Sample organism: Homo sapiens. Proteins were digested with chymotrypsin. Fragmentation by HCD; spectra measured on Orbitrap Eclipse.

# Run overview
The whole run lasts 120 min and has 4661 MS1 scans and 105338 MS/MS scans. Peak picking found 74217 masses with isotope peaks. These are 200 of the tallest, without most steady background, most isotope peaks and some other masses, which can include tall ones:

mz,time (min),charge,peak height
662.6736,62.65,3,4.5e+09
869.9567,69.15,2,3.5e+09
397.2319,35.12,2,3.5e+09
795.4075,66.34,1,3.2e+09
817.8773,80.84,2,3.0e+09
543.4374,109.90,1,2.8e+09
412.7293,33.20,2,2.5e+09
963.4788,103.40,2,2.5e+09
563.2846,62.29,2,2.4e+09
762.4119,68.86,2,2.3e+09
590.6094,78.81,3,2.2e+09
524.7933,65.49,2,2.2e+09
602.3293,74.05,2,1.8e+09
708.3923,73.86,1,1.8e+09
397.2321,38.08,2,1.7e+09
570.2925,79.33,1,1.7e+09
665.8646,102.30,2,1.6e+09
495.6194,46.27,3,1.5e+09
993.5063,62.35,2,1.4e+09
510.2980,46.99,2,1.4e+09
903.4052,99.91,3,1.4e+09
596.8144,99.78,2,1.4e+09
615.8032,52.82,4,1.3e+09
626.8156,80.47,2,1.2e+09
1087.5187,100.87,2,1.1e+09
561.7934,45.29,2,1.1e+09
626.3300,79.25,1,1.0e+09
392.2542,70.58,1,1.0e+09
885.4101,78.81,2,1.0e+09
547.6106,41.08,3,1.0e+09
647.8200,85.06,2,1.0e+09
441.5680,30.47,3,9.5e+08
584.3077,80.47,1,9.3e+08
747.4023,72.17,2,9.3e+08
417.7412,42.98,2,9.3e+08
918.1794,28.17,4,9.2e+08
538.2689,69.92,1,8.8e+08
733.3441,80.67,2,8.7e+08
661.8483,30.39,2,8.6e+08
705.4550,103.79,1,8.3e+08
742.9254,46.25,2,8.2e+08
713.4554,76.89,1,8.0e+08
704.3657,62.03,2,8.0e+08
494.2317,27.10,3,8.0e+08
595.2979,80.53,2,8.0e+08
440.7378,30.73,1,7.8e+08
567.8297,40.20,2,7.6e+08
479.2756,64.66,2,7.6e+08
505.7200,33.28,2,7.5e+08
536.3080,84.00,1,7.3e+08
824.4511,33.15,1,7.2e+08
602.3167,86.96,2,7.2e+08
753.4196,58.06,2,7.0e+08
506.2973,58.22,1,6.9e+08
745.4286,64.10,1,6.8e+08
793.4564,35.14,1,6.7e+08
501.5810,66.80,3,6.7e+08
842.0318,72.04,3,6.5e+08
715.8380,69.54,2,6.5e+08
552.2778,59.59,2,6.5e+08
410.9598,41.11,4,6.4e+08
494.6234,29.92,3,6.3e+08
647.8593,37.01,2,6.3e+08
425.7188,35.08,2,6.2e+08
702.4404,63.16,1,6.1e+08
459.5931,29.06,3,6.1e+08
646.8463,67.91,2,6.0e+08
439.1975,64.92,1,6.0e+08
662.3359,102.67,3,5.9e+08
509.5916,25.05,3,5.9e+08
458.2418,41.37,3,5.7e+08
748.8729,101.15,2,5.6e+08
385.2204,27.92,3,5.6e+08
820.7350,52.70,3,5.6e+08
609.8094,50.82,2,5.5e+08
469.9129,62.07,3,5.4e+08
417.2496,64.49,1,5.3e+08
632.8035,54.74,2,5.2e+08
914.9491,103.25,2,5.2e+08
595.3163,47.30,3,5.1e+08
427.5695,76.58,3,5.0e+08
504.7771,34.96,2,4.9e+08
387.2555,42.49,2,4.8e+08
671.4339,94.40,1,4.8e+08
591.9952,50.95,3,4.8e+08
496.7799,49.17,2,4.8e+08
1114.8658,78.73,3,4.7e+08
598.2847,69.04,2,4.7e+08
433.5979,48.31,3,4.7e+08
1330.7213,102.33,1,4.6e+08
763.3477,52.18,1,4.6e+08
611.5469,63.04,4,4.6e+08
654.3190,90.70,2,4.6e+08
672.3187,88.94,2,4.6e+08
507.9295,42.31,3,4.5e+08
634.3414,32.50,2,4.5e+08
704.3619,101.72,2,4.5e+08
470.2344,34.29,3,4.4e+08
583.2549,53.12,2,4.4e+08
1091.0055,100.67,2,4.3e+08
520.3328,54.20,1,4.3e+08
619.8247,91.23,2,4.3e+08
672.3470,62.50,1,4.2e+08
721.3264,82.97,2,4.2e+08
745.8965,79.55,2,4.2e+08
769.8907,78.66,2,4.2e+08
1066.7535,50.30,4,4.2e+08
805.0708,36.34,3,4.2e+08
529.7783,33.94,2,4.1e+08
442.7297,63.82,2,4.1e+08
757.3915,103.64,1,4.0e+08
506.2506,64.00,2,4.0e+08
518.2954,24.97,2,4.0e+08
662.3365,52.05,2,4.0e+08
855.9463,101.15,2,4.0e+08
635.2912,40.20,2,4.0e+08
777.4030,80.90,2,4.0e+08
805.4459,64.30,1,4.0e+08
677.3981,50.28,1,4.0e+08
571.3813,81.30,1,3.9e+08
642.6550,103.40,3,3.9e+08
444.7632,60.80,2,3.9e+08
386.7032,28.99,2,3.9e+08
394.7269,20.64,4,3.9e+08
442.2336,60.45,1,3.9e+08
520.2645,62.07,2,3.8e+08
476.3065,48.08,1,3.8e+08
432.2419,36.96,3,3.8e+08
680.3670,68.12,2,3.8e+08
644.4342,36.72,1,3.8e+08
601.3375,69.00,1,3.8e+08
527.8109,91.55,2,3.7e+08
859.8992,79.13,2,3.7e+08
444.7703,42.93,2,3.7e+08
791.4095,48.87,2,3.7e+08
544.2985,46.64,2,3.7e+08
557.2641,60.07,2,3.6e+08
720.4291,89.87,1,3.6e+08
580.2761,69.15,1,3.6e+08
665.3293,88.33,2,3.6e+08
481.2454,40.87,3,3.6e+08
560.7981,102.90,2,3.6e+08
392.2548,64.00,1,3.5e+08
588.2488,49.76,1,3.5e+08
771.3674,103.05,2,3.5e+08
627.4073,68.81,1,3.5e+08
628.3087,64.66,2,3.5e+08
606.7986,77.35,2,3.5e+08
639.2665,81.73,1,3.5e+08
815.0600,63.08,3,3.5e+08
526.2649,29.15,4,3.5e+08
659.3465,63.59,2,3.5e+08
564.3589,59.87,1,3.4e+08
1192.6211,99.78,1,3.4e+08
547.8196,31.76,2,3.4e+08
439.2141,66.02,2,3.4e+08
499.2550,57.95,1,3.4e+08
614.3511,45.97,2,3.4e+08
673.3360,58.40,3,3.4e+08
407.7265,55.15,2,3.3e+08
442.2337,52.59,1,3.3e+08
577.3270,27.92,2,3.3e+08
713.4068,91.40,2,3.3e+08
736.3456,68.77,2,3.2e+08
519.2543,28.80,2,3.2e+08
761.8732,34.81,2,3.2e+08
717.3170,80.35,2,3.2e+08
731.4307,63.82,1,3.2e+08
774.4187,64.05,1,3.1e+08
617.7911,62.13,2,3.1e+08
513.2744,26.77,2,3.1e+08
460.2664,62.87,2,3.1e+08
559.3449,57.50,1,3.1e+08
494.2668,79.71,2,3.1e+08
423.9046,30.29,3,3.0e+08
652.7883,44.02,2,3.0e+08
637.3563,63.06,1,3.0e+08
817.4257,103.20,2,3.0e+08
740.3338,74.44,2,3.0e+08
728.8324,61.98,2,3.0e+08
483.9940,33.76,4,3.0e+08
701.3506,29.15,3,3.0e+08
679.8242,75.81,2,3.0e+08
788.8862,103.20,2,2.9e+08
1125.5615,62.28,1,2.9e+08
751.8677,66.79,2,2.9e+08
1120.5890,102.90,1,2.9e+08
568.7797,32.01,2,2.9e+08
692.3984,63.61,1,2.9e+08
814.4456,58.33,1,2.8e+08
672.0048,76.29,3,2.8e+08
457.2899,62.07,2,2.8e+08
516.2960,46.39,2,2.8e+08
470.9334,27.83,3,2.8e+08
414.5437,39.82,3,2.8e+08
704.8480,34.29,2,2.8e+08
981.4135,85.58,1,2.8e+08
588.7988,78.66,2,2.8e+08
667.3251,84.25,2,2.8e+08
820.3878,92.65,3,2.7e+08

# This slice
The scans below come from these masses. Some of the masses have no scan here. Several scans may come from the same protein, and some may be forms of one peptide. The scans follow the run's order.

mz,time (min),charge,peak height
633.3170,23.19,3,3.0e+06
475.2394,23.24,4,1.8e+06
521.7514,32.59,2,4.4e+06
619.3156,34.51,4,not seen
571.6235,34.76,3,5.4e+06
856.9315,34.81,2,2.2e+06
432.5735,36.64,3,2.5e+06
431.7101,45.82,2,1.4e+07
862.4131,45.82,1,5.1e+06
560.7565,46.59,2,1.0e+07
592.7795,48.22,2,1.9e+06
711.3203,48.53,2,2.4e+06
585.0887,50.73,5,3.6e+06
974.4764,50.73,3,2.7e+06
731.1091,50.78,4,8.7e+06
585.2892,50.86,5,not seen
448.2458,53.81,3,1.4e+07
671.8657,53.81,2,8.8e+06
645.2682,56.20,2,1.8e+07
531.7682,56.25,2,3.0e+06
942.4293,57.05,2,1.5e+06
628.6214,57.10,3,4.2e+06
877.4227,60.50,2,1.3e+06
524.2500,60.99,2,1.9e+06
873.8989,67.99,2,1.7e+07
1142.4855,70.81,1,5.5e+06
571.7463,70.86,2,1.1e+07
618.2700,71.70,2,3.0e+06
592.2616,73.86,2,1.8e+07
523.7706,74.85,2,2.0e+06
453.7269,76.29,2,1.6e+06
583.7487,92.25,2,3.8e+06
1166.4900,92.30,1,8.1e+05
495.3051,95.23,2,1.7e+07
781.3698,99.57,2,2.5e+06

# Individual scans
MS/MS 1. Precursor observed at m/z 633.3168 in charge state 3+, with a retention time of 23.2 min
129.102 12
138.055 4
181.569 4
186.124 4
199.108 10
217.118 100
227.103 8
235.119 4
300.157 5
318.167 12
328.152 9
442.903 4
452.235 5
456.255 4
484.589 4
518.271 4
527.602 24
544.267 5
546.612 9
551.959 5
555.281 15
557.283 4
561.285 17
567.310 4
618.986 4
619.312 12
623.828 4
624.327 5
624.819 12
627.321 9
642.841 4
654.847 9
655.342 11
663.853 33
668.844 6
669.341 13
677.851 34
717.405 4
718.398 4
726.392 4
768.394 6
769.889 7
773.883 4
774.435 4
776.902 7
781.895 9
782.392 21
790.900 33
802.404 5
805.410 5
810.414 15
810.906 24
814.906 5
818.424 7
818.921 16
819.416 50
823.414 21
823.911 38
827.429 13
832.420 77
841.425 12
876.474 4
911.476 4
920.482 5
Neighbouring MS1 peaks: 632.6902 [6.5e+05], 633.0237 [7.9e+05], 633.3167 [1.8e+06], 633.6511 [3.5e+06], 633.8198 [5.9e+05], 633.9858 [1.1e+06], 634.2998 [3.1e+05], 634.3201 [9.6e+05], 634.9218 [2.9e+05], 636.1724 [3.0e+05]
Putative peptide: RERDSERAPASVPETPT (0.90)
Fragment ions: 217.118 (y2), 318.167 (y3), 544.267 (y5), 557.283 (b4), 677.851 (b12++), 790.900 (b14++), 841.425 (b15++), 199.108 (y2-H2O), 300.157 (y3-H2O), 619.312 (b11-H2O++), 668.844 (b12-H2O++), 669.341 (b12-NH3++), 781.895 (b14-H2O++), 782.392 (b14-NH3++), 832.420 (b15-H2O++), 627.321 (parent-H2O+++), 227.103 (PE internal), 328.152 (PET internal)

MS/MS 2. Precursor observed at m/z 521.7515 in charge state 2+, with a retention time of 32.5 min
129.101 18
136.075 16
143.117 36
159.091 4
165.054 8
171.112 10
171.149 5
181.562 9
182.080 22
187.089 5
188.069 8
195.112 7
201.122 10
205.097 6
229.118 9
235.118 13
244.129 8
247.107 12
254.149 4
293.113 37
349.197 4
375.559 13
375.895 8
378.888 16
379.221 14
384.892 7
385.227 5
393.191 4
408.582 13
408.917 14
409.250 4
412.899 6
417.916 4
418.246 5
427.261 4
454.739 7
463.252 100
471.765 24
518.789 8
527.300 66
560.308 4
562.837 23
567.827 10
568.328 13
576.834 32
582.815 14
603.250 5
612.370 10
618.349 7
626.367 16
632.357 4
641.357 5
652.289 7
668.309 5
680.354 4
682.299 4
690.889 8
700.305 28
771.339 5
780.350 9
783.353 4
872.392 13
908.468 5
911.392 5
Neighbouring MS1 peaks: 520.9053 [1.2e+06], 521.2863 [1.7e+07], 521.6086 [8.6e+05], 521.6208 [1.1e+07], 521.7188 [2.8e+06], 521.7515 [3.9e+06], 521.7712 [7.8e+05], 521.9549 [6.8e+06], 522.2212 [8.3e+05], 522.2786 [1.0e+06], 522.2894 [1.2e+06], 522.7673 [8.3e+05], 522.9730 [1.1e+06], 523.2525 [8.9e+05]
Putative peptide: AVTAPHSSSW (0.90)
Fragment ions: 205.097 (y1), 603.250 (y5), 700.305 (y6), 771.339 (y7), 872.392 (y8), 171.112 (b2), 682.299 (y6-H2O), 254.149 (b3-H2O), 143.117 (a2), 159.091 (immonium W)

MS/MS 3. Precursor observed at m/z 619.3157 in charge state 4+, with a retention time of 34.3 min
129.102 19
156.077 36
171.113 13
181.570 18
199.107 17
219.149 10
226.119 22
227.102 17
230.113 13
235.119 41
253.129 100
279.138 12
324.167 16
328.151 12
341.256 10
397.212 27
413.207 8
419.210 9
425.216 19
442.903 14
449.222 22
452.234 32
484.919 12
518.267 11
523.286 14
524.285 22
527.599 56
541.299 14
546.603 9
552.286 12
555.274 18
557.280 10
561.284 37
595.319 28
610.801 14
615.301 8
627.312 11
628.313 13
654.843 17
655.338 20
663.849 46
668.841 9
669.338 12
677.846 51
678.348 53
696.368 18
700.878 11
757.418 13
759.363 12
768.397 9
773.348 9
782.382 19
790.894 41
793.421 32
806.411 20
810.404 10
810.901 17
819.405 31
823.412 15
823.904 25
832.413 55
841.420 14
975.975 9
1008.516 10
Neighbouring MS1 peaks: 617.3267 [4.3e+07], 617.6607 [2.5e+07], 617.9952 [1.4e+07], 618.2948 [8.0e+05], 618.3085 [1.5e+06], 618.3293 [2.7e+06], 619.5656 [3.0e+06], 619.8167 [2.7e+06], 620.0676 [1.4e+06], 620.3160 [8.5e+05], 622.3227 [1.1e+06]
Compared with scan 1, the neutral mass is about 576.31 Da heavier. The peaks in common include that scan's b4, b12++, b14++ and b15++. Moved by the same mass: scan 1's y2 to 793.421 (y8 here).
Putative peptide: RERDSERAPASVPETPTAVTAPH (0.99)
Fragment ions: 156.077 (y1), 253.129 (y2), 324.167 (y3), 425.216 (y4), 524.285 (y5), 595.319 (y6), 696.368 (y7), 793.421 (y8), 397.212 (y8++), 678.348 (y20+++), 557.280 (b4), 279.138 (b4++), 773.348 (b6), 628.313 (b11++), 419.210 (b11+++), 677.846 (b12++), 452.234 (b12+++), 790.894 (b14++), 527.599 (b14+++), 841.420 (b15++), 561.284 (b15+++), 627.312 (b17+++), 975.975 (b18++), 235.119 (y2-H2O), 668.841 (b12-H2O++), 669.338 (b12-NH3++), 782.382 (b14-NH3++), 832.413 (b15-H2O++), 171.113 (AV internal), 199.107 (TP internal), 227.102 (PE internal), 328.151 (PET internal), 413.207 (SVPE internal), 541.299 (PTAVTA internal)

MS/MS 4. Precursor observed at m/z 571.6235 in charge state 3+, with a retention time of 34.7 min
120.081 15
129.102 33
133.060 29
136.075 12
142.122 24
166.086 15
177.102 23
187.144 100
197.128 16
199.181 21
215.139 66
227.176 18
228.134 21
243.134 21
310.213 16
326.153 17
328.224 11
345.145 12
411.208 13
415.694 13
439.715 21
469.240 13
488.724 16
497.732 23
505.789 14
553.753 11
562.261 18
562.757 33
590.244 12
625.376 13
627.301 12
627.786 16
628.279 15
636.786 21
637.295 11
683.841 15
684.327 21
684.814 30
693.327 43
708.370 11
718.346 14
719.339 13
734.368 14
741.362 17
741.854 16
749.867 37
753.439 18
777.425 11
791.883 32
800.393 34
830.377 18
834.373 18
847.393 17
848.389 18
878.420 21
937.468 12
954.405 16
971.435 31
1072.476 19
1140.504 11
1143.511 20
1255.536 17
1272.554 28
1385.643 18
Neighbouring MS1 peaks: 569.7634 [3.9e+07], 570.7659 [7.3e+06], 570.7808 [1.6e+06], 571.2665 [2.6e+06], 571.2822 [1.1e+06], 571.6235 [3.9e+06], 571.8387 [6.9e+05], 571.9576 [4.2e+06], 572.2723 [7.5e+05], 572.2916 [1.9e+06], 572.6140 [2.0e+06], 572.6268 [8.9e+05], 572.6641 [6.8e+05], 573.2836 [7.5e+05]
Putative peptide: ITILEATHRNQSSEN (0.99)
Fragment ions: 133.060 (y1), 834.373 (y7), 971.435 (y8), 1072.476 (y9), 1143.511 (y10), 1272.554 (y11), 636.786 (y11++), 1385.643 (y12), 693.327 (y12++), 749.867 (y13++), 800.393 (y14++), 215.139 (b2), 328.224 (b3), 954.405 (y8-NH3), 1255.536 (y11-NH3), 627.786 (y11-H2O++), 628.279 (y11-NH3++), 684.327 (y12-H2O++), 684.814 (y12-NH3++), 741.362 (y13-NH3++), 791.883 (y14-NH3++), 197.128 (b2-H2O), 310.213 (b3-H2O), 187.144 (a2), 199.181 (IL-CO internal), 227.176 (IL internal), 243.134 (LE internal)

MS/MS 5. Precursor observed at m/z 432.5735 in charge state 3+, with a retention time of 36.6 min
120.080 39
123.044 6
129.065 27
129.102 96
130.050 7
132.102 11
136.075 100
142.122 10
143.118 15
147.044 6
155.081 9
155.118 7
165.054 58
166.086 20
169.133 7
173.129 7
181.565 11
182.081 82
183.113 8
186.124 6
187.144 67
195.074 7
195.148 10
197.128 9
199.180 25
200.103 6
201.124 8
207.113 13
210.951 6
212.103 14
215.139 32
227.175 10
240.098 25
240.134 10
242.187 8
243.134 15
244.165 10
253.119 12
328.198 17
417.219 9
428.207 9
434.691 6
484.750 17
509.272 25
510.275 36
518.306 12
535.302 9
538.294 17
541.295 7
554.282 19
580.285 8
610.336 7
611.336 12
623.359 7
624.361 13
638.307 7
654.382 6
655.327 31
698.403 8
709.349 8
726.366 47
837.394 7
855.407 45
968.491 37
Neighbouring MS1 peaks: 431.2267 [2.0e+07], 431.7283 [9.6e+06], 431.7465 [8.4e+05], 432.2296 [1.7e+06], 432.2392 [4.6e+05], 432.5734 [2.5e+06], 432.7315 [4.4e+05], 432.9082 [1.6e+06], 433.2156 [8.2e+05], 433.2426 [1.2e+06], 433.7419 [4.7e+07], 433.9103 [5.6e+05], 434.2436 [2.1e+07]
Compared with scan 4, the neutral mass is about 417.15 Da lighter. The peaks in common include scan 4's b2. Moved by the same mass: that scan's y7 to 417.219 (y3 here), y8 to 554.282 (y4 here), y9 to 655.327 (y5 here), y10 to 726.366 (y6 here), y11 to 855.407 (y7 here).
Putative peptide: ITILEATHRNQ (0.99)
Fragment ions: 417.219 (y3), 554.282 (y4), 655.327 (y5), 726.366 (y6), 855.407 (y7), 428.207 (y7++), 968.491 (y8), 484.750 (y8++), 541.295 (y9++), 215.139 (b2), 518.306 (b9++), 129.065 (y1-H2O), 130.050 (y1-NH3), 638.307 (y5-NH3), 837.394 (y7-H2O), 197.128 (b2-H2O), 187.144 (a2)

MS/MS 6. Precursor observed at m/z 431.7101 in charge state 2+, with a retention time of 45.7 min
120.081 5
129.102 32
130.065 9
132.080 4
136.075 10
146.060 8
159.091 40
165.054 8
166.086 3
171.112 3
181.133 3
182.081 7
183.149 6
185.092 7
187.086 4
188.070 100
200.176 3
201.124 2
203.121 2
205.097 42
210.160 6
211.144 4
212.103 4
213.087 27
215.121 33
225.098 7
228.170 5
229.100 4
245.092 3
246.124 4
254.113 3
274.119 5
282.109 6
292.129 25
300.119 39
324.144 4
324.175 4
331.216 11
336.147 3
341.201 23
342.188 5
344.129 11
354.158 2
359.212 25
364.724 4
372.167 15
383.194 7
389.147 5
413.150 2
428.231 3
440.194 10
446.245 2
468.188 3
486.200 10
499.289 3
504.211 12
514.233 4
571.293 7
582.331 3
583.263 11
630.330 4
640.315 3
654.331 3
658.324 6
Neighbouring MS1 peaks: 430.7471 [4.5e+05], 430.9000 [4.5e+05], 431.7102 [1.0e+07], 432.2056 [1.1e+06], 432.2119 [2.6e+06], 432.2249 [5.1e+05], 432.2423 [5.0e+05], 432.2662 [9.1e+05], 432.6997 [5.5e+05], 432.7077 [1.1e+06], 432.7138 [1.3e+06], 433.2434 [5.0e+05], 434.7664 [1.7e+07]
Putative peptide: KVMPDSW (0.99)
Fragment ions: 205.097 (y1), 292.129 (y2), 504.211 (y4), 228.170 (b2), 359.212 (b3), 571.293 (b5), 658.324 (b6), 187.086 (y1-H2O), 274.119 (y2-H2O), 389.147 (y3-H2O), 486.200 (y4-H2O), 210.160 (b2-H2O), 211.144 (b2-NH3), 341.201 (b3-H2O), 342.188 (b3-NH3), 640.315 (b6-H2O), 200.176 (a2), 331.216 (a3), 630.330 (a6), 282.109 (PDS-H2O internal), 300.119 (PDS internal), 344.129 (MPD internal), 159.091 (immonium W)

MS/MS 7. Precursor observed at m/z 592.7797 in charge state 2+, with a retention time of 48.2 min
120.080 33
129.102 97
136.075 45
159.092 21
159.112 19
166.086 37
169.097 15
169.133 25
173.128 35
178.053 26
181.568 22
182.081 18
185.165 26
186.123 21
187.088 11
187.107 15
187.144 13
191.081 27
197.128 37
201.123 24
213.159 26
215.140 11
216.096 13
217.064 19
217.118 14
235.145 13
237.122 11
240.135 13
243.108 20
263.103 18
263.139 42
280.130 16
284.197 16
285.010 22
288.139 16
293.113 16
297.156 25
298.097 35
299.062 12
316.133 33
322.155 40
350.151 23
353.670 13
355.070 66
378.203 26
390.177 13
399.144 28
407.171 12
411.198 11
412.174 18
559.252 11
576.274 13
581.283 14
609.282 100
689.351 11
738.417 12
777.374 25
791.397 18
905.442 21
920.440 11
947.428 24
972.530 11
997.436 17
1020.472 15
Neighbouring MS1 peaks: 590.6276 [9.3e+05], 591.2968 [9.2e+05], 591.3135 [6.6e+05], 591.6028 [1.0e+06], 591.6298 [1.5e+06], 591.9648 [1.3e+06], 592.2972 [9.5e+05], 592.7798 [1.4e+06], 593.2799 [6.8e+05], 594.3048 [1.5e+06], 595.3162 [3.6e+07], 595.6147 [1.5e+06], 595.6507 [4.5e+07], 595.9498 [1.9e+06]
Putative peptide: HC[+57.0215]TPLPAQNF (0.99)
Fragment ions: 166.086 (y1), 280.130 (y2), 576.274 (y5), 298.097 (b2), 399.144 (b3), 609.282 (b5), 353.670 (b6++), 777.374 (b7), 905.442 (b8), 263.103 (y2-NH3), 390.177 (y3-H2O), 559.252 (y5-NH3), 581.283 (a5), 297.156 (PAQ internal), 411.198 (PAQN internal), 120.080 (immonium F)

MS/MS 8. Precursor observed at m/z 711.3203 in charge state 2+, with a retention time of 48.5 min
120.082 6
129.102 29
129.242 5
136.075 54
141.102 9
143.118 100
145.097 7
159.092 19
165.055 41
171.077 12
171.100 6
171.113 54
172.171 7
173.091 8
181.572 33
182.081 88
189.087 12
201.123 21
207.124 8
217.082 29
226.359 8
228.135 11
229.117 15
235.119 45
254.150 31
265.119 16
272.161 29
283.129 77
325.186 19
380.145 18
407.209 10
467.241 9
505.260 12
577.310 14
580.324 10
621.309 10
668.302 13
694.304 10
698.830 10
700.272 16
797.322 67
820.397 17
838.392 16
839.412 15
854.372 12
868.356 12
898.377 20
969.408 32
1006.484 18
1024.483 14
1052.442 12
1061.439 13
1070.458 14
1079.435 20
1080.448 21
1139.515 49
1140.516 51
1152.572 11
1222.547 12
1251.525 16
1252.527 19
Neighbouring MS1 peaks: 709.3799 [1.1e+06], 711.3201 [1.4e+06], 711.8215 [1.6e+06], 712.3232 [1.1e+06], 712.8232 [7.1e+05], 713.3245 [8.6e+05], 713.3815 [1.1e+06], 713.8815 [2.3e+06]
Relative to scan 2, the neutral mass is about 379.14 Da heavier. The peaks in common include that scan's b2. Moved by the same mass: scan 2's y6 to 1079.435 (y9 here), y8 to 1251.525 (y11 here).
Putative peptide: AVTAPHSSSWDTY (0.99)
Fragment ions: 182.081 (y1), 283.129 (y2), 1079.435 (y9), 1251.525 (y11), 171.113 (b2), 272.161 (b3), 577.310 (b6), 838.392 (b9), 1024.483 (b10), 1139.515 (b11), 265.119 (y2-H2O), 380.145 (y3-H2O), 1061.439 (y9-H2O), 254.150 (b3-H2O), 325.186 (b4-H2O), 820.397 (b9-H2O), 1006.484 (b10-H2O), 1222.547 (b12-H2O), 143.118 (a2), 145.097 (TA-CO internal), 173.091 (TA internal), 189.087 (DT-CO internal), 201.123 (VT internal), 207.124 (PH-CO internal), 217.082 (DT internal), 235.119 (PH internal), 136.075 (immonium Y), 159.092 (immonium W), 1080.448 (y9 isotope), 1140.516 (b11 isotope), 1252.527 (y11 isotope)

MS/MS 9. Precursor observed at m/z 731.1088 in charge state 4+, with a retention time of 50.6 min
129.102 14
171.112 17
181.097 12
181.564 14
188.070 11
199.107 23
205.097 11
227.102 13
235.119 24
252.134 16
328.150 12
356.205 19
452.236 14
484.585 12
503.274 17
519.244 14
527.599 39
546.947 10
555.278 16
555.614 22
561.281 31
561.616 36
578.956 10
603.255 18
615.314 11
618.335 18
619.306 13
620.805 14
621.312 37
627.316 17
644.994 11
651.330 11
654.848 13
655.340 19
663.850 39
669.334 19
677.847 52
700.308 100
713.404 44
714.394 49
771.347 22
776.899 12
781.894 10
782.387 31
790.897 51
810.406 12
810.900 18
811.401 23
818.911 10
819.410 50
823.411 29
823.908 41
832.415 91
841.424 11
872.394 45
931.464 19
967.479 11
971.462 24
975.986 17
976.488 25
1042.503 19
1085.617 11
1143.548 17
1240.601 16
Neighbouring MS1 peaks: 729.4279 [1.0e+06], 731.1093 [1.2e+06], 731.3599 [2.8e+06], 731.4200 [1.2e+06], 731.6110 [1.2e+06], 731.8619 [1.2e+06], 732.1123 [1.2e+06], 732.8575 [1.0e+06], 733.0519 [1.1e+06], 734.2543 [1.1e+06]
Against scan 3, the neutral mass is about 447.17 Da heavier. Shared peaks include scan 3's b12++, b12+++, b14++, b14+++, b15++, b15+++, b17+++ and b18++. Shifted by that mass: that scan's y1 to 603.255 (y5 here), y2 to 700.308 (y6 here), y3 to 771.347 (y7 here), y4 to 872.394 (y8 here), y5 to 971.462 (y9 here).
Putative peptide: RERDSERAPASVPETPTAVTAPHSSSW (0.99)
Fragment ions: 205.097 (y1), 603.255 (y5), 700.308 (y6), 771.347 (y7), 872.394 (y8), 971.462 (y9), 1042.503 (y10), 1143.548 (y11), 1240.601 (y12), 620.805 (y12++), 677.847 (b12++), 452.236 (b12+++), 484.585 (b13+++), 790.897 (b14++), 527.599 (b14+++), 841.424 (b15++), 561.281 (b15+++), 627.316 (b17+++), 975.986 (b18++), 819.410 (b23+++), 619.306 (b11-H2O++), 669.334 (b12-NH3++), 781.894 (b14-H2O++), 782.387 (b14-NH3++), 832.415 (b15-H2O++), 931.464 (b17-H2O++), 967.479 (b18-NH3++), 171.112 (AV internal), 181.097 (TP-H2O internal), 199.107 (TP internal), 227.102 (PE internal), 235.119 (PH internal), 328.150 (PET internal), 561.616 (b15+++ isotope), 976.488 (b18++ isotope)

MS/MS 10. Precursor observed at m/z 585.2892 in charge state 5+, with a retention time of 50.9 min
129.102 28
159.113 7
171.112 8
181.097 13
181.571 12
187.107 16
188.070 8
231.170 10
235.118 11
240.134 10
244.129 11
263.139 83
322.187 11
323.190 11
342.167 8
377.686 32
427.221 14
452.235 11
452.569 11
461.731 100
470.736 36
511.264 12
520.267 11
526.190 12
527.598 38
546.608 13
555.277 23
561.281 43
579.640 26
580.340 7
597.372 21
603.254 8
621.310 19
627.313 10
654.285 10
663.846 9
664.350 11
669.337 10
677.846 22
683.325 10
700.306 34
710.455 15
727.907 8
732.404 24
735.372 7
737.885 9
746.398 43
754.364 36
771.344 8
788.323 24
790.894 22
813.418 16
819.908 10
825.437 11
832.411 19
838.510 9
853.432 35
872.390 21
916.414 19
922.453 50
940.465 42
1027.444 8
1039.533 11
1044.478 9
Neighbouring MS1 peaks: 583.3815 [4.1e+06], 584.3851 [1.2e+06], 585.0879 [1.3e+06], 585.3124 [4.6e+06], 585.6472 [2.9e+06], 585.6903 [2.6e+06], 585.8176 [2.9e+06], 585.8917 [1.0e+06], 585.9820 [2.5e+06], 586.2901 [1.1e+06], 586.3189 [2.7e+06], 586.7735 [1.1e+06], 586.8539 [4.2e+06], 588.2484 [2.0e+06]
Putative peptide: RERDSERAPASVPETPTAVTAPHSSSW as its M+1 isotope (0.90)
Fragment ions: 603.254 (y5), 700.306 (y6), 771.344 (y7), 872.390 (y8), 677.846 (b12++), 452.235 (b12+++), 790.894 (b14++), 527.598 (b14+++), 561.281 (b15+++), 940.465 (b17++), 627.313 (b17+++), 669.337 (b12-NH3++), 832.411 (b15-H2O++), 240.134 (APA internal), 427.221 (VPET internal), 452.569 (b12+++ isotope)

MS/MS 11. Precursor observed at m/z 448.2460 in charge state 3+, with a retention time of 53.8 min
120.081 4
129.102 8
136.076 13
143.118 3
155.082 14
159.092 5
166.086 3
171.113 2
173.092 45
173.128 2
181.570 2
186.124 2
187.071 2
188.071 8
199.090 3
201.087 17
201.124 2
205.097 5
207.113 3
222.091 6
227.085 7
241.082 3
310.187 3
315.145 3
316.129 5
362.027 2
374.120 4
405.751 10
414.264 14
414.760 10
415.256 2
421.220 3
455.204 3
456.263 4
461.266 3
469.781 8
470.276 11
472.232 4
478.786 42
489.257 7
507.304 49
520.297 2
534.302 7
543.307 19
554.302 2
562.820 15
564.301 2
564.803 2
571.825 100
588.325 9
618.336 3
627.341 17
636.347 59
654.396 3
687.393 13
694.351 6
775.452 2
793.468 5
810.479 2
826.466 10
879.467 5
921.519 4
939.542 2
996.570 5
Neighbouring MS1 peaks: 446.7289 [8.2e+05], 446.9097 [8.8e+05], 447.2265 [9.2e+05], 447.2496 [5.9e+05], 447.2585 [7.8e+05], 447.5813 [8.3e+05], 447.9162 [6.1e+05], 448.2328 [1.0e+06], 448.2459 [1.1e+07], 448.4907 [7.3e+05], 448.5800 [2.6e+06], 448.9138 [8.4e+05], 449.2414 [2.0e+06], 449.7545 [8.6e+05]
Putative peptide: AEEGLRVVRQW (0.99)
Fragment ions: 205.097 (y1), 489.257 (y3), 588.325 (y4), 687.393 (y5), 507.304 (y8++), 571.825 (y9++), 636.347 (y10++), 201.087 (b2), 315.145 (y2-H2O), 316.129 (y2-NH3), 472.232 (y3-NH3), 826.466 (y6-NH3), 470.276 (y7-NH3++), 996.570 (y8-NH3), 562.820 (y9-H2O++), 627.341 (y10-H2O++), 173.092 (a2), 143.118 (GL-CO internal), 171.113 (GL internal), 187.071 (EG internal), 159.092 (immonium W)

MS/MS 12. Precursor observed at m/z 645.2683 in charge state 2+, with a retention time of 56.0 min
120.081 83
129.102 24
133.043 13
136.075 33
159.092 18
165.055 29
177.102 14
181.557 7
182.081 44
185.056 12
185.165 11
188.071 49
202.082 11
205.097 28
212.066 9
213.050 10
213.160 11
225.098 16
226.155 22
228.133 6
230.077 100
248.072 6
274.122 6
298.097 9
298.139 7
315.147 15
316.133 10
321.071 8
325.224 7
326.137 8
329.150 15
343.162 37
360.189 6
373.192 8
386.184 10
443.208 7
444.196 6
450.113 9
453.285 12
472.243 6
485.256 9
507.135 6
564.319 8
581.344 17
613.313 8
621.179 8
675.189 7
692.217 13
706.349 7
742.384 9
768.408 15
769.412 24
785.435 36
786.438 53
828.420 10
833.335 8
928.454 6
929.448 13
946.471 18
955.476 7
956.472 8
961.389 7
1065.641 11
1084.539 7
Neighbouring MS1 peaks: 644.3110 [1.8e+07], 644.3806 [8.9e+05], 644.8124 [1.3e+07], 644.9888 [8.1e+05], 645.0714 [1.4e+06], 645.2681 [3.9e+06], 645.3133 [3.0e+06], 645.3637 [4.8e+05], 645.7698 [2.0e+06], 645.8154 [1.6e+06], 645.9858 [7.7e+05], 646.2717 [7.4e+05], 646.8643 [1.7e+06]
Putative peptide: VIC[+57.0215]C[+57.0215]EGNAGFY (0.99)
Fragment ions: 182.081 (y1), 329.150 (y2), 213.160 (b2), 373.192 (b3), 833.335 (b7), 961.389 (b9), 185.165 (a2), 450.113 (C[+57.0215]C[+57.0215]E internal), 507.135 (C[+57.0215]C[+57.0215]EG internal), 120.081 (immonium F), 133.043 (immonium C(cam)), 136.075 (immonium Y)

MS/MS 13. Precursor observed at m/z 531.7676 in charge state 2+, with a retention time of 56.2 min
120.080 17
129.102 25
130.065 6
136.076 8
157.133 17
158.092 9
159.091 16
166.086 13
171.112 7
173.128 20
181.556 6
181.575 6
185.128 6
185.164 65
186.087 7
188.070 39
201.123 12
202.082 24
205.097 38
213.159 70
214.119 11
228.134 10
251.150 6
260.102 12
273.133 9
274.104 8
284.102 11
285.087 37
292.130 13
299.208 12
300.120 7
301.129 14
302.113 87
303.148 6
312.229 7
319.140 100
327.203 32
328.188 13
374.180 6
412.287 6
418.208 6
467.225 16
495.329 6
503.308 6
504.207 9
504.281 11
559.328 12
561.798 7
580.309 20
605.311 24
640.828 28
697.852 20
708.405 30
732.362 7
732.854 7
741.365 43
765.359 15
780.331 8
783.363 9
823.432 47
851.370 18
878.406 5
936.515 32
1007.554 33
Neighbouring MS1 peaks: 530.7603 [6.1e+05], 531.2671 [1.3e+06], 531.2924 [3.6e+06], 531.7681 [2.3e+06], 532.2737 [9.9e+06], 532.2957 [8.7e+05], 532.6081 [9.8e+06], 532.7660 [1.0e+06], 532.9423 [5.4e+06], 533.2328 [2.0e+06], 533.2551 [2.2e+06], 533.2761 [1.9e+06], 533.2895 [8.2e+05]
Against scan 6, this peptide measures about 200.12 Da heavier. Recurring here: that scan's y1, y2 and y4. Moved by the same mass: that scan's b3 to 559.328 (b5 here).
Putative peptide: ALKVM[+15.9949]PDSW (0.90)
Fragment ions: 205.097 (y1), 292.130 (y2), 504.207 (y4), 878.406 (y7), 185.128 (b2), 412.287 (b4), 559.328 (b5), 495.329 (b5-CH4SO), 157.133 (a2), 159.091 (immonium W)

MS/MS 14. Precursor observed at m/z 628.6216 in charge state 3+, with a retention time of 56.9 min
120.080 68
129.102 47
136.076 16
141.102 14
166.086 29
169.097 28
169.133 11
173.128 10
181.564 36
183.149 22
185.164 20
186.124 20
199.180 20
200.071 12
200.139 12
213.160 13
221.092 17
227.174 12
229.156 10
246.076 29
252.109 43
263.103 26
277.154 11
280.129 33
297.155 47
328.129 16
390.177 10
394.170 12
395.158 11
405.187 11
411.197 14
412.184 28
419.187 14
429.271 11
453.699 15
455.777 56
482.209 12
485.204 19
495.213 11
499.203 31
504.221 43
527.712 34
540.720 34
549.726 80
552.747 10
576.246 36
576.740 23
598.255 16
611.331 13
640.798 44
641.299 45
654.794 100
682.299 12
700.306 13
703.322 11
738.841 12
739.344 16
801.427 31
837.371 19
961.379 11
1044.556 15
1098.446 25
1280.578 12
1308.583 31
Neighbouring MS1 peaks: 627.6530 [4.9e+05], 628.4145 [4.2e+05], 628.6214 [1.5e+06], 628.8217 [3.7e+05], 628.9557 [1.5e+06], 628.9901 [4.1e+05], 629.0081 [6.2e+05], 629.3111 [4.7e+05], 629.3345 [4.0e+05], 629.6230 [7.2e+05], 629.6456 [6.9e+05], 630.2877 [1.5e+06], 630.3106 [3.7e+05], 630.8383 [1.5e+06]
Relative to scan 7, this peptide measures about 699.30 Da heavier. Shared peaks include that scan's y1 and y2. Moved by the same mass, divided by the ion's charge: scan 7's b3 to 1098.446 (b9 here), b5 to 1308.583 (b11 here), b6++ to 703.322 (b12++ here).
Putative peptide: HNFEATHC[+57.0215]TPLPAQNF (0.99)
Fragment ions: 166.086 (y1), 280.129 (y2), 252.109 (b2), 700.306 (b6), 837.371 (b7), 419.187 (b7++), 499.203 (b8++), 1098.446 (b9), 549.726 (b9++), 598.255 (b10++), 1308.583 (b11), 654.794 (b11++), 703.322 (b12++), 738.841 (b13++), 263.103 (y2-NH3), 390.177 (y3-H2O), 682.299 (b6-H2O), 540.720 (b9-H2O++), 297.155 (PAQ internal), 411.197 (PAQN internal), 120.080 (immonium F), 739.344 (b13++ isotope)

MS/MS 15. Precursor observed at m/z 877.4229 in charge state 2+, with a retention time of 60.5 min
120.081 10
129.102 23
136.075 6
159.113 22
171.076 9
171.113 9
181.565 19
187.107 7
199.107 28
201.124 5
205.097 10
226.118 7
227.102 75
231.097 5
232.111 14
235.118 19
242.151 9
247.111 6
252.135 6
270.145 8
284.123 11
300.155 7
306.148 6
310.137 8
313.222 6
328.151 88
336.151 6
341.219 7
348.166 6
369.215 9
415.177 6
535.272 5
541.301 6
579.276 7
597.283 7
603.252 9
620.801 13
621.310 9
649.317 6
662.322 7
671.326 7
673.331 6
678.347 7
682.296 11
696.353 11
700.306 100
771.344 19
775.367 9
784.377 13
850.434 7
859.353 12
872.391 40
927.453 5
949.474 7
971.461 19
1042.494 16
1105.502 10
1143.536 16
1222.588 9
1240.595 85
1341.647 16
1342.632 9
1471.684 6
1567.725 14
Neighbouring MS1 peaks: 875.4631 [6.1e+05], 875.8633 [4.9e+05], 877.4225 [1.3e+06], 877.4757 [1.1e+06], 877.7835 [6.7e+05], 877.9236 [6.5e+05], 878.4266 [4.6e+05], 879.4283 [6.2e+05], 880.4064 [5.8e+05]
Relative to scan 2, this peptide measures about 711.34 Da heavier. Shared peaks include that scan's y1, y5, y6, y7 and y8.
Putative peptide: SVPETPTAVTAPHSSSW (0.99)
Fragment ions: 205.097 (y1), 603.252 (y5), 700.306 (y6), 771.344 (y7), 872.391 (y8), 971.461 (y9), 1042.494 (y10), 1143.536 (y11), 1240.595 (y12), 620.801 (y12++), 1341.647 (y13), 671.326 (y13++), 1567.725 (y15), 784.377 (y15++), 187.107 (b2), 682.296 (y6-H2O), 1222.588 (y12-H2O), 662.322 (y13-H2O++), 159.113 (a2), 171.113 (AV internal), 199.107 (TP internal), 201.124 (VT internal), 227.102 (PE internal), 231.097 (ET internal), 235.118 (PH internal), 252.135 (PTA-H2O internal), 270.145 (PTA internal), 300.155 (TPT internal), 310.137 (PET-H2O internal), 328.151 (PET internal), 369.215 (PTAV internal), 541.301 (PTAVTA internal), 597.283 (PETPTA internal)

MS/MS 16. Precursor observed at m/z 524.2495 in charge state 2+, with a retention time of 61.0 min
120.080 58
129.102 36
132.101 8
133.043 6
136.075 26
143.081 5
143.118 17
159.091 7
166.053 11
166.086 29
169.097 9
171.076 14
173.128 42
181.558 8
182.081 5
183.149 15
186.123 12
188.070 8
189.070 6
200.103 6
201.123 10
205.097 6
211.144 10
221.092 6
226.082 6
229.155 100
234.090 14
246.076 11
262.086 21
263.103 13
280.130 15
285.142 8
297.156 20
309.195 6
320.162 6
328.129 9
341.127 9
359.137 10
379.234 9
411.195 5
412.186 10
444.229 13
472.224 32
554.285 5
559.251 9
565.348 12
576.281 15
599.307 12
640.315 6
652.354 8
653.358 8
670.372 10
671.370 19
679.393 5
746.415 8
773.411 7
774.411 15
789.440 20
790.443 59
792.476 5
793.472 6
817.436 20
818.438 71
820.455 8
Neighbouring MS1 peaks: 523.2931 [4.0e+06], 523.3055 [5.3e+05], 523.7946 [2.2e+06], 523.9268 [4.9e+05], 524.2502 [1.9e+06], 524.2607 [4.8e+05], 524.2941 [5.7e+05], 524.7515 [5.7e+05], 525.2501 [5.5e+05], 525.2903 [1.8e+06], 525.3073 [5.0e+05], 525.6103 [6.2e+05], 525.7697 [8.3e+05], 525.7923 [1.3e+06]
Compared with scan 7, the neutral mass is about 137.06 Da lighter. Shared peaks include that scan's y1, y2 and y5. Moved by the same mass: scan 7's b3 to 262.086 (b2 here), b5 to 472.224 (b4 here), b7 to 640.315 (b6 here).
Putative peptide: C[+57.0215]TPLPAQNF (0.99)
Fragment ions: 166.086 (y1), 280.130 (y2), 576.281 (y5), 262.086 (b2), 359.137 (b3), 472.224 (b4), 640.315 (b6), 263.103 (y2-NH3), 559.251 (y5-NH3), 341.127 (b3-H2O), 133.043 (a1), 234.090 (a2), 444.229 (a4), 297.156 (PAQ internal), 379.234 (PLPA internal), 120.080 (immonium F)

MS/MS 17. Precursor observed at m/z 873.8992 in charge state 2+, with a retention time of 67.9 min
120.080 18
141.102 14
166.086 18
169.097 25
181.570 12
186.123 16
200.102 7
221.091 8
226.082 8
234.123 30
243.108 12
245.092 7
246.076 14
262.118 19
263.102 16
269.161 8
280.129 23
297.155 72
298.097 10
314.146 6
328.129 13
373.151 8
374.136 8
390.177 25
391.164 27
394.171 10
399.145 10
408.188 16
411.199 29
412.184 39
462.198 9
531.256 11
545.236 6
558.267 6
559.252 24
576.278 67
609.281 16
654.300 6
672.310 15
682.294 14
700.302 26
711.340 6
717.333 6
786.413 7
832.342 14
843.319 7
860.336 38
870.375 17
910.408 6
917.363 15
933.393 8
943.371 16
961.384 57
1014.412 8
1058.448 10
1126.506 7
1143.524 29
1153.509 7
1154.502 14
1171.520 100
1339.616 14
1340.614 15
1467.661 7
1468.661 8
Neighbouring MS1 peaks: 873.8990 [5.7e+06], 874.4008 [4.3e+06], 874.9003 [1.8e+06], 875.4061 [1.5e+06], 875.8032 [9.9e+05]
Against scan 14, the neutral mass is about 137.06 Da lighter. Recurring here: scan 14's y1 and y2. Moved by the same mass: scan 14's b7 to 700.302 (b6 here), b9 to 961.384 (b8 here), b11 to 1171.520 (b10 here).
Putative peptide: NFEATHC[+57.0215]TPLPAQNF (0.99)
Fragment ions: 166.086 (y1), 280.129 (y2), 408.188 (y3), 576.278 (y5), 786.413 (y7), 262.118 (b2), 391.164 (b3), 462.198 (b4), 700.302 (b6), 860.336 (b7), 961.384 (b8), 1058.448 (b9), 1171.520 (b10), 1339.616 (b12), 1467.661 (b13), 263.102 (y2-NH3), 390.177 (y3-H2O), 559.252 (y5-NH3), 1468.661 (y13-NH3), 245.092 (b2-NH3), 373.151 (b3-H2O), 374.136 (b3-NH3), 545.236 (b5-H2O), 682.294 (b6-H2O), 843.319 (b7-NH3), 943.371 (b8-H2O), 1153.509 (b10-H2O), 1154.502 (b10-NH3), 234.123 (a2), 672.310 (a6), 832.342 (a7), 933.393 (a8), 1143.524 (a10), 141.102 (PA-CO internal), 169.097 (PA internal), 200.102 (AQ internal), 243.108 (QN internal), 297.155 (PAQ internal), 298.097 (HC[+57.0215] internal), 314.146 (AQN internal), 399.145 (THC[+57.0215] internal), 411.199 (PAQN internal), 120.080 (immonium F), 1340.614 (b12 isotope)

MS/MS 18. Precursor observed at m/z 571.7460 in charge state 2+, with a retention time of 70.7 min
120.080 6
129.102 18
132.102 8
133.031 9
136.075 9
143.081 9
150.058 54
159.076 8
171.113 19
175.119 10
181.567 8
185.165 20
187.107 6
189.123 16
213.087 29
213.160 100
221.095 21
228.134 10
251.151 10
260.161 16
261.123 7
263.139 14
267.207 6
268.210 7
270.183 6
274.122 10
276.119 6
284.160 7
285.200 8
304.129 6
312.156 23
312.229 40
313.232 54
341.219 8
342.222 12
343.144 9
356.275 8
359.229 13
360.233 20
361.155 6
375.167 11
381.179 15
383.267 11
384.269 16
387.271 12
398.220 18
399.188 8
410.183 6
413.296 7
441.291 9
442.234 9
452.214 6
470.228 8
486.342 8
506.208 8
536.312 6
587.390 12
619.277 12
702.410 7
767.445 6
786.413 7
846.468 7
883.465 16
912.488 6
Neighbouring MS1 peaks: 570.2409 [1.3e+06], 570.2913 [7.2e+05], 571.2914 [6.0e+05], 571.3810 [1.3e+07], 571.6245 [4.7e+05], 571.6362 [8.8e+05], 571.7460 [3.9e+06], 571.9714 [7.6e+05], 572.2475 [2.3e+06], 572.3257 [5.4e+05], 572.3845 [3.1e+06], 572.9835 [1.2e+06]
Putative peptide: AAMSYPDVSAM (0.99)
Fragment ions: 150.058 (y1), 221.095 (y2), 619.277 (y6), 143.081 (b2), 274.122 (b3), 361.155 (b4), 343.144 (b4-H2O), 506.208 (b5-H2O), 136.075 (immonium Y)

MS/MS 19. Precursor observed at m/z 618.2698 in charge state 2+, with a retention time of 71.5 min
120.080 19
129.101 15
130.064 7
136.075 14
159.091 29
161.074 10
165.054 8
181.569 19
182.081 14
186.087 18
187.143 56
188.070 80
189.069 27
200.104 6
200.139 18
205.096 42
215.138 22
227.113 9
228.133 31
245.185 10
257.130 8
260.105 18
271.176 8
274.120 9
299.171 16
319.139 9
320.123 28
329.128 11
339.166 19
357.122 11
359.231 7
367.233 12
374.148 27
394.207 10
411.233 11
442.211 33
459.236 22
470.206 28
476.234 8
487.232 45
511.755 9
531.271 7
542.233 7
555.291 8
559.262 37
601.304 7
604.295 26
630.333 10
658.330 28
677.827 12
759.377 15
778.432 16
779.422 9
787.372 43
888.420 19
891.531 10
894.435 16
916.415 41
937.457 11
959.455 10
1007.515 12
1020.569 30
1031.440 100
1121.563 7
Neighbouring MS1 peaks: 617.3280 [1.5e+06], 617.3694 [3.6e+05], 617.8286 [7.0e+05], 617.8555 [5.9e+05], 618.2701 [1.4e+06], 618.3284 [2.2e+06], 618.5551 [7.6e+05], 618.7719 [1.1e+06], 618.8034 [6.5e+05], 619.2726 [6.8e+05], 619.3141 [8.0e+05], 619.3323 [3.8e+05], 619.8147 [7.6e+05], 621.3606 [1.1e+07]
Putative peptide: SRWEVEEDW (0.99)
Fragment ions: 205.096 (y1), 320.123 (y2), 559.262 (b4), 658.330 (b5), 787.372 (b6), 916.415 (b7), 1031.440 (b8), 227.113 (b2-NH3), 542.233 (b4-NH3), 630.333 (a5), 759.377 (a6), 888.420 (a7), 159.091 (immonium W)

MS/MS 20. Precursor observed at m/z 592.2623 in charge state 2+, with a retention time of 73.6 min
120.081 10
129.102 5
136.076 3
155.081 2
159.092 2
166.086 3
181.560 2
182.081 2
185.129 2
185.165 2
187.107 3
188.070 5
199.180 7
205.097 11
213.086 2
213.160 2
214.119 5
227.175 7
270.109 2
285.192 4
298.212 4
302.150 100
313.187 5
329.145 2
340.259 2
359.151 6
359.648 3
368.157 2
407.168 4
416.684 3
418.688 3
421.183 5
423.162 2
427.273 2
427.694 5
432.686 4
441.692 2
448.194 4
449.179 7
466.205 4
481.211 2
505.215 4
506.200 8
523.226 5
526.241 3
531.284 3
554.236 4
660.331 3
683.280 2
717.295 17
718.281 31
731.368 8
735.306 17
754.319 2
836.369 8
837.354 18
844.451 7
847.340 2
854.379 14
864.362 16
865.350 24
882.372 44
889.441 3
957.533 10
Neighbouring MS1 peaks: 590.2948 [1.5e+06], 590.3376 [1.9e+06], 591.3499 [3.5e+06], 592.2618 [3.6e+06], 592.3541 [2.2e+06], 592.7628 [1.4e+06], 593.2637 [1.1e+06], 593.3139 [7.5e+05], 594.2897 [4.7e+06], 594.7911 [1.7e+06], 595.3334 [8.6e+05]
Putative peptide: QAEHGPDFPW (0.99)
Fragment ions: 205.097 (y1), 302.150 (y2), 329.145 (b3), 466.205 (b4), 523.226 (b5), 735.306 (b7), 368.157 (b7++), 882.372 (b8), 441.692 (b8++), 448.194 (b4-H2O), 449.179 (b4-NH3), 505.215 (b5-H2O), 506.200 (b5-NH3), 717.295 (b7-H2O), 718.281 (b7-NH3), 359.151 (b7-H2O++), 864.362 (b8-H2O), 865.350 (b8-NH3), 432.686 (b8-H2O++), 481.211 (b9-H2O++), 854.379 (a8), 155.081 (GP internal), 213.086 (PD internal), 270.109 (GPD internal), 407.168 (HGPD internal), 421.183 (EHGP internal), 120.081 (immonium F), 159.092 (immonium W)

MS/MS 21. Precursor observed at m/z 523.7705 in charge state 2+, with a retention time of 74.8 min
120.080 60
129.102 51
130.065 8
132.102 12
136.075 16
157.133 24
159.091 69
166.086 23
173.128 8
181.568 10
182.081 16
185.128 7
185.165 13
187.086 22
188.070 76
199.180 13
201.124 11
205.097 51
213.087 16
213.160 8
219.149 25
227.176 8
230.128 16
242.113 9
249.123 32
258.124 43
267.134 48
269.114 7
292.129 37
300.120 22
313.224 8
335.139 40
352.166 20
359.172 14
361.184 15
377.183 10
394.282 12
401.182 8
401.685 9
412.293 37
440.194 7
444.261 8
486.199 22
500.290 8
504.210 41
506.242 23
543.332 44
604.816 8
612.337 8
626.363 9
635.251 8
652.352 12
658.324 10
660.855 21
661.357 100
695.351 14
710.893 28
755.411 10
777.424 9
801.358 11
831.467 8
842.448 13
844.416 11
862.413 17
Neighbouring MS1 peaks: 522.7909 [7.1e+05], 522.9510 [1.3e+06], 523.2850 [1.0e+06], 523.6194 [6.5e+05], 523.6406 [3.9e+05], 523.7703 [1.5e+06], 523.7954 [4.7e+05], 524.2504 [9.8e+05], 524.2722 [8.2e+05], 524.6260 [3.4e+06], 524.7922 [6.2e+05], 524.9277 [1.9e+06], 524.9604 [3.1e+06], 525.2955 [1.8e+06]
Relative to scan 13, the neutral mass is about 15.99 Da lighter. Shared peaks include scan 13's b2, b4, y1, y2 and y4. Moved by the same mass: that scan's b5 to 543.332, y7 to 862.413.
Putative peptide: ALKVMPDSW (0.99)
Fragment ions: 205.097 (y1), 292.129 (y2), 504.210 (y4), 635.251 (y5), 862.413 (y7), 185.128 (b2), 313.224 (b3), 412.293 (b4), 543.332 (b5), 755.411 (b7), 842.448 (b8), 187.086 (y1-H2O), 486.199 (y4-H2O), 394.282 (b4-H2O), 157.133 (a2), 300.120 (PDS internal), 159.091 (immonium W)

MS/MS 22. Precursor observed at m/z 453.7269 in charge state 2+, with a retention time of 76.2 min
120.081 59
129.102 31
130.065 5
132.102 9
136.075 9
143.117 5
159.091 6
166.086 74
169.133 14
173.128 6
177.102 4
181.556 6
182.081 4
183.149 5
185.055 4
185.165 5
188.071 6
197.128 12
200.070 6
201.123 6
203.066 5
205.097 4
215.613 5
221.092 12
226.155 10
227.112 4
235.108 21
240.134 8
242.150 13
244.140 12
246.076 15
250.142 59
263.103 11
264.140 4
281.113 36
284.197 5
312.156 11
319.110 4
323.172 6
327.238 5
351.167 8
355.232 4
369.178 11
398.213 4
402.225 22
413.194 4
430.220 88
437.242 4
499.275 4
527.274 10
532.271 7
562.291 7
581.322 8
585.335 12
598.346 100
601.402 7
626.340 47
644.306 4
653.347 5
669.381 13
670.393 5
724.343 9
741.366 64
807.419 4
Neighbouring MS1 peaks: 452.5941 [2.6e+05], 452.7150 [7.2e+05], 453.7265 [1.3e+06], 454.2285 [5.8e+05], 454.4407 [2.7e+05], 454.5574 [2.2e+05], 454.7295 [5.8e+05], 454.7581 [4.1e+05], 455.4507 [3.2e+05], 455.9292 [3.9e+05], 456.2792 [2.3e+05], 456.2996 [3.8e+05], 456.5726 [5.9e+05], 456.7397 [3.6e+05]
Putative peptide: RSWPVDF (0.99)
Fragment ions: 166.086 (y1), 281.113 (y2), 244.140 (b2), 430.220 (b3), 527.274 (b4), 264.140 (b4++), 626.340 (b5), 741.366 (b6), 263.103 (y2-H2O), 227.112 (b2-NH3), 413.194 (b3-NH3), 724.343 (b6-NH3), 402.225 (a3), 499.275 (a4), 598.346 (a5), 169.133 (PV-CO internal), 197.128 (PV internal), 312.156 (PVD internal), 120.081 (immonium F), 159.091 (immonium W)

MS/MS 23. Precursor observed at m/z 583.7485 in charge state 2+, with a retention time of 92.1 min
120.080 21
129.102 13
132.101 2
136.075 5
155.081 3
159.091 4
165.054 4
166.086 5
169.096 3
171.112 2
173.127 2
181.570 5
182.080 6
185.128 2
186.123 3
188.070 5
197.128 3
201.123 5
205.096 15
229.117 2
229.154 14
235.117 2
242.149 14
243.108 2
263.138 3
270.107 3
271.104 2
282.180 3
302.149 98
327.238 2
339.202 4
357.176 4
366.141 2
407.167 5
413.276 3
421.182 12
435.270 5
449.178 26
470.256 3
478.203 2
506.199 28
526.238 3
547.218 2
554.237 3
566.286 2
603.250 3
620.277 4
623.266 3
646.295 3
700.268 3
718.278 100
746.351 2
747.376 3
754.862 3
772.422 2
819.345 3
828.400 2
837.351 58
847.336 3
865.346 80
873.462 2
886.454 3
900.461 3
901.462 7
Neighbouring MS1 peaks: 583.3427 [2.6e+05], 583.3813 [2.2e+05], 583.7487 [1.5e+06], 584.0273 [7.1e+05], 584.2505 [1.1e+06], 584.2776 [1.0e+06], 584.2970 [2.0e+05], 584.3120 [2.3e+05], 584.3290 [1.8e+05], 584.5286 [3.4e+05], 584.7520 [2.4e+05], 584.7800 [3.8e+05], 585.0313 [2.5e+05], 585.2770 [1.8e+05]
Compared with scan 20, this peptide measures about 17.03 Da lighter. Shared peaks include that scan's y1 and y2. Shifted by that mass: that scan's b4 to 449.178, b5 to 506.199, b7 to 718.278, b8 to 865.346.
Putative peptide: [-17.0265]-QAEHGPDFPW (0.99)
Fragment ions: 205.096 (y1), 302.149 (y2), 449.178 (b4), 506.199 (b5), 603.250 (b6), 718.278 (b7), 865.346 (b8), 700.268 (b7-H2O), 847.336 (b8-H2O), 155.081 (a2), 421.182 (a4), 478.203 (a5), 837.351 (a8), 270.107 (GPD internal), 407.167 (HGPD internal), 120.080 (immonium F), 159.091 (immonium W)

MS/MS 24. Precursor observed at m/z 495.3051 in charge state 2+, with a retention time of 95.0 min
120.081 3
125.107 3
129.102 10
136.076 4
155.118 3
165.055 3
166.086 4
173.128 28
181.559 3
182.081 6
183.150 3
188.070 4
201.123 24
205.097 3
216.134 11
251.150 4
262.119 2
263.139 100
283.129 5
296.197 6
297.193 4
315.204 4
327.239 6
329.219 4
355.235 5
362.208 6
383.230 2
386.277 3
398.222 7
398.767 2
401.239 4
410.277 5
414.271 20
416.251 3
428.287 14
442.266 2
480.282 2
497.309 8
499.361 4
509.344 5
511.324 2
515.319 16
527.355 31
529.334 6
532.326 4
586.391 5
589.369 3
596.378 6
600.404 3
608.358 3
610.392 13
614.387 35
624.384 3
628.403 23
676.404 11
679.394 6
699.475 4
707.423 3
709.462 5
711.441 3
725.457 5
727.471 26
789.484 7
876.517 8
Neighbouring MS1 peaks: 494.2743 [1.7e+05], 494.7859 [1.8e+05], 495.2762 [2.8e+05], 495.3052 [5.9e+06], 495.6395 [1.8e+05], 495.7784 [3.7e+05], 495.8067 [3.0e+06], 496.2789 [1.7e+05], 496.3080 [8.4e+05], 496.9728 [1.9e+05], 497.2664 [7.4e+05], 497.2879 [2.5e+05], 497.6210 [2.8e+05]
Putative peptide: LSLSKVVPF (0.99)
Fragment ions: 166.086 (y1), 263.139 (y2), 362.208 (y3), 589.369 (y5), 676.404 (y6), 789.484 (y7), 876.517 (y8), 201.123 (b2), 401.239 (b4), 529.334 (b5), 628.403 (b6), 727.471 (b7), 296.197 (b3-H2O), 383.230 (b4-H2O), 511.324 (b5-H2O), 610.392 (b6-H2O), 709.462 (b7-H2O), 355.235 (b7-H2O++), 173.128 (a2), 600.404 (a6), 699.475 (a7), 216.134 (SK internal), 297.193 (SKV-H2O internal), 315.204 (SKV internal), 327.239 (KVV internal), 329.219 (LSK internal), 414.271 (SKVV internal), 416.251 (SLSK internal), 428.287 (LSKV internal), 120.081 (immonium F)

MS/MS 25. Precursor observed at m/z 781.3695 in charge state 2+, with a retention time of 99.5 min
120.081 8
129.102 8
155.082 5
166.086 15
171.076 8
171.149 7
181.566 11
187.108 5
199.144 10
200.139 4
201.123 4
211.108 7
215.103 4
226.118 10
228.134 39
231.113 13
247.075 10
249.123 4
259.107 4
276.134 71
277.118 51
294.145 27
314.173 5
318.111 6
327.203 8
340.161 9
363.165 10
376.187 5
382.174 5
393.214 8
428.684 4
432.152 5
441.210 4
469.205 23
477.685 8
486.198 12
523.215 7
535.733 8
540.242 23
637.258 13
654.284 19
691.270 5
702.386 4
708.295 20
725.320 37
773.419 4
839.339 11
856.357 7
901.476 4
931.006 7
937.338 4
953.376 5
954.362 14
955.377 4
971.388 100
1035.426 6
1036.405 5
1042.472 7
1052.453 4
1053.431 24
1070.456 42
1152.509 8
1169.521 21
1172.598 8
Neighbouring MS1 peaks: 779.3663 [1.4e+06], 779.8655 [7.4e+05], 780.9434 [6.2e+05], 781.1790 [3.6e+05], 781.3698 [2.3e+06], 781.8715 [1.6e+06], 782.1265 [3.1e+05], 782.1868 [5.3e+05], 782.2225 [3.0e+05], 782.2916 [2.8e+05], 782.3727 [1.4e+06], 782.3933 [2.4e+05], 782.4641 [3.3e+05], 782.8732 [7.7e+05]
Putative peptide: PQNEANAMDVVVQF (0.99)
Fragment ions: 166.086 (y1), 294.145 (y2), 393.214 (y3), 226.118 (b2), 340.161 (b3), 469.205 (b4), 540.242 (b5), 654.284 (b6), 725.320 (b7), 856.357 (b8), 971.388 (b9), 1070.456 (b10), 1169.521 (b11), 276.134 (y2-H2O), 277.118 (y2-NH3), 376.187 (y3-NH3), 523.215 (b5-NH3), 637.258 (b6-NH3), 708.295 (b7-NH3), 839.339 (b8-NH3), 953.376 (b9-H2O), 954.362 (b9-NH3), 1052.453 (b10-H2O), 1053.431 (b10-NH3), 1152.509 (b11-NH3), 441.210 (a4), 171.149 (VV-CO internal), 187.108 (DV-CO internal), 199.144 (VV internal), 200.139 (VQ-CO internal), 215.103 (DV internal), 228.134 (VQ internal), 247.075 (MD internal), 314.173 (DVV internal), 318.111 (AMD internal), 327.203 (VVQ internal), 432.152 (NAMD internal), 120.081 (immonium F)

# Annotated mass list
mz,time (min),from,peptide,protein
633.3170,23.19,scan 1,RERDSERAPASVPETPT,ABHD16A
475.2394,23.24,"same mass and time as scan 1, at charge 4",RERDSERAPASVPETPT,ABHD16A
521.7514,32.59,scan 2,AVTAPHSSSW,ABHD16A
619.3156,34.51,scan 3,RERDSERAPASVPETPTAVTAPH,ABHD16A
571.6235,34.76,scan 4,ITILEATHRNQSSEN,ABHD16A
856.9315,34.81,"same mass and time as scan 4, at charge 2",ITILEATHRNQSSEN,ABHD16A
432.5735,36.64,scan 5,ITILEATHRNQ,ABHD16A
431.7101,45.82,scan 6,KVMPDSW,ABHD16A
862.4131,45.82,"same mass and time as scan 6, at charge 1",KVMPDSW,ABHD16A
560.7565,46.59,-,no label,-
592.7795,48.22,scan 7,HC[+57.0215]TPLPAQNF,ABHD16A
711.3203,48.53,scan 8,AVTAPHSSSWDTY,ABHD16A
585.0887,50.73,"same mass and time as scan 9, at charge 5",RERDSERAPASVPETPTAVTAPHSSSW,ABHD16A
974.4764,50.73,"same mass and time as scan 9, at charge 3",RERDSERAPASVPETPTAVTAPHSSSW,ABHD16A
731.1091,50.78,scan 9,RERDSERAPASVPETPTAVTAPHSSSW,ABHD16A
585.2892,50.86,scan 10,RERDSERAPASVPETPTAVTAPHSSSW as its M+1 isotope,ABHD16A
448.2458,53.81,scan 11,AEEGLRVVRQW,ABHD16A
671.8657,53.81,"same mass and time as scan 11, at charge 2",AEEGLRVVRQW,ABHD16A
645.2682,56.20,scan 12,VIC[+57.0215]C[+57.0215]EGNAGFY,ABHD16A (or a close relative)
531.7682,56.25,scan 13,ALKVM[+15.9949]PDSW,ABHD16A
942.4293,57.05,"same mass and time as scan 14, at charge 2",HNFEATHC[+57.0215]TPLPAQNF,ABHD16A
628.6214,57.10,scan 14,HNFEATHC[+57.0215]TPLPAQNF,ABHD16A
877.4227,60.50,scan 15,SVPETPTAVTAPHSSSW,ABHD16A
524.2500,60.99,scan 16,C[+57.0215]TPLPAQNF,ABHD16A
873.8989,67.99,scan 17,NFEATHC[+57.0215]TPLPAQNF,ABHD16A
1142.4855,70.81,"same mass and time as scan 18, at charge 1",AAMSYPDVSAM,ABHD16A
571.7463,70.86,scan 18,AAMSYPDVSAM,ABHD16A
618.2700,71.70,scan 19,SRWEVEEDW,ABHD16A
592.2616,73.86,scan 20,QAEHGPDFPW,ABHD16A
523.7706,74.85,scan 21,ALKVMPDSW,ABHD16A
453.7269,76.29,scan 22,RSWPVDF,ABHD16A
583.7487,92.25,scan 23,[-17.0265]-QAEHGPDFPW,ABHD16A
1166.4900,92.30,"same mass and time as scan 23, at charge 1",[-17.0265]-QAEHGPDFPW,ABHD16A
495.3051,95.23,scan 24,LSLSKVVPF,ABHD16A
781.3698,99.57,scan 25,PQNEANAMDVVVQF,ABHD16A

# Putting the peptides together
- Scans 1, 2, 3, 4, 5, 6, 7, 8, 9, 10, 11, 12, 13, 14, 15, 16, 17, 18, 19, 20, 21, 22, 23, 24 and 25: 22 peptides of Phosphatidylserine lipase ABHD16A (ABHD16A, O95870). These scans cover residues 18-47, 88-96, 128-142, 154-160, 282-292, 324-337, 364-374, 387-395, 463-473, 487-495, 504-513 and 537-552 of its 558 residues. 1 of the peptides could also come from a close relative.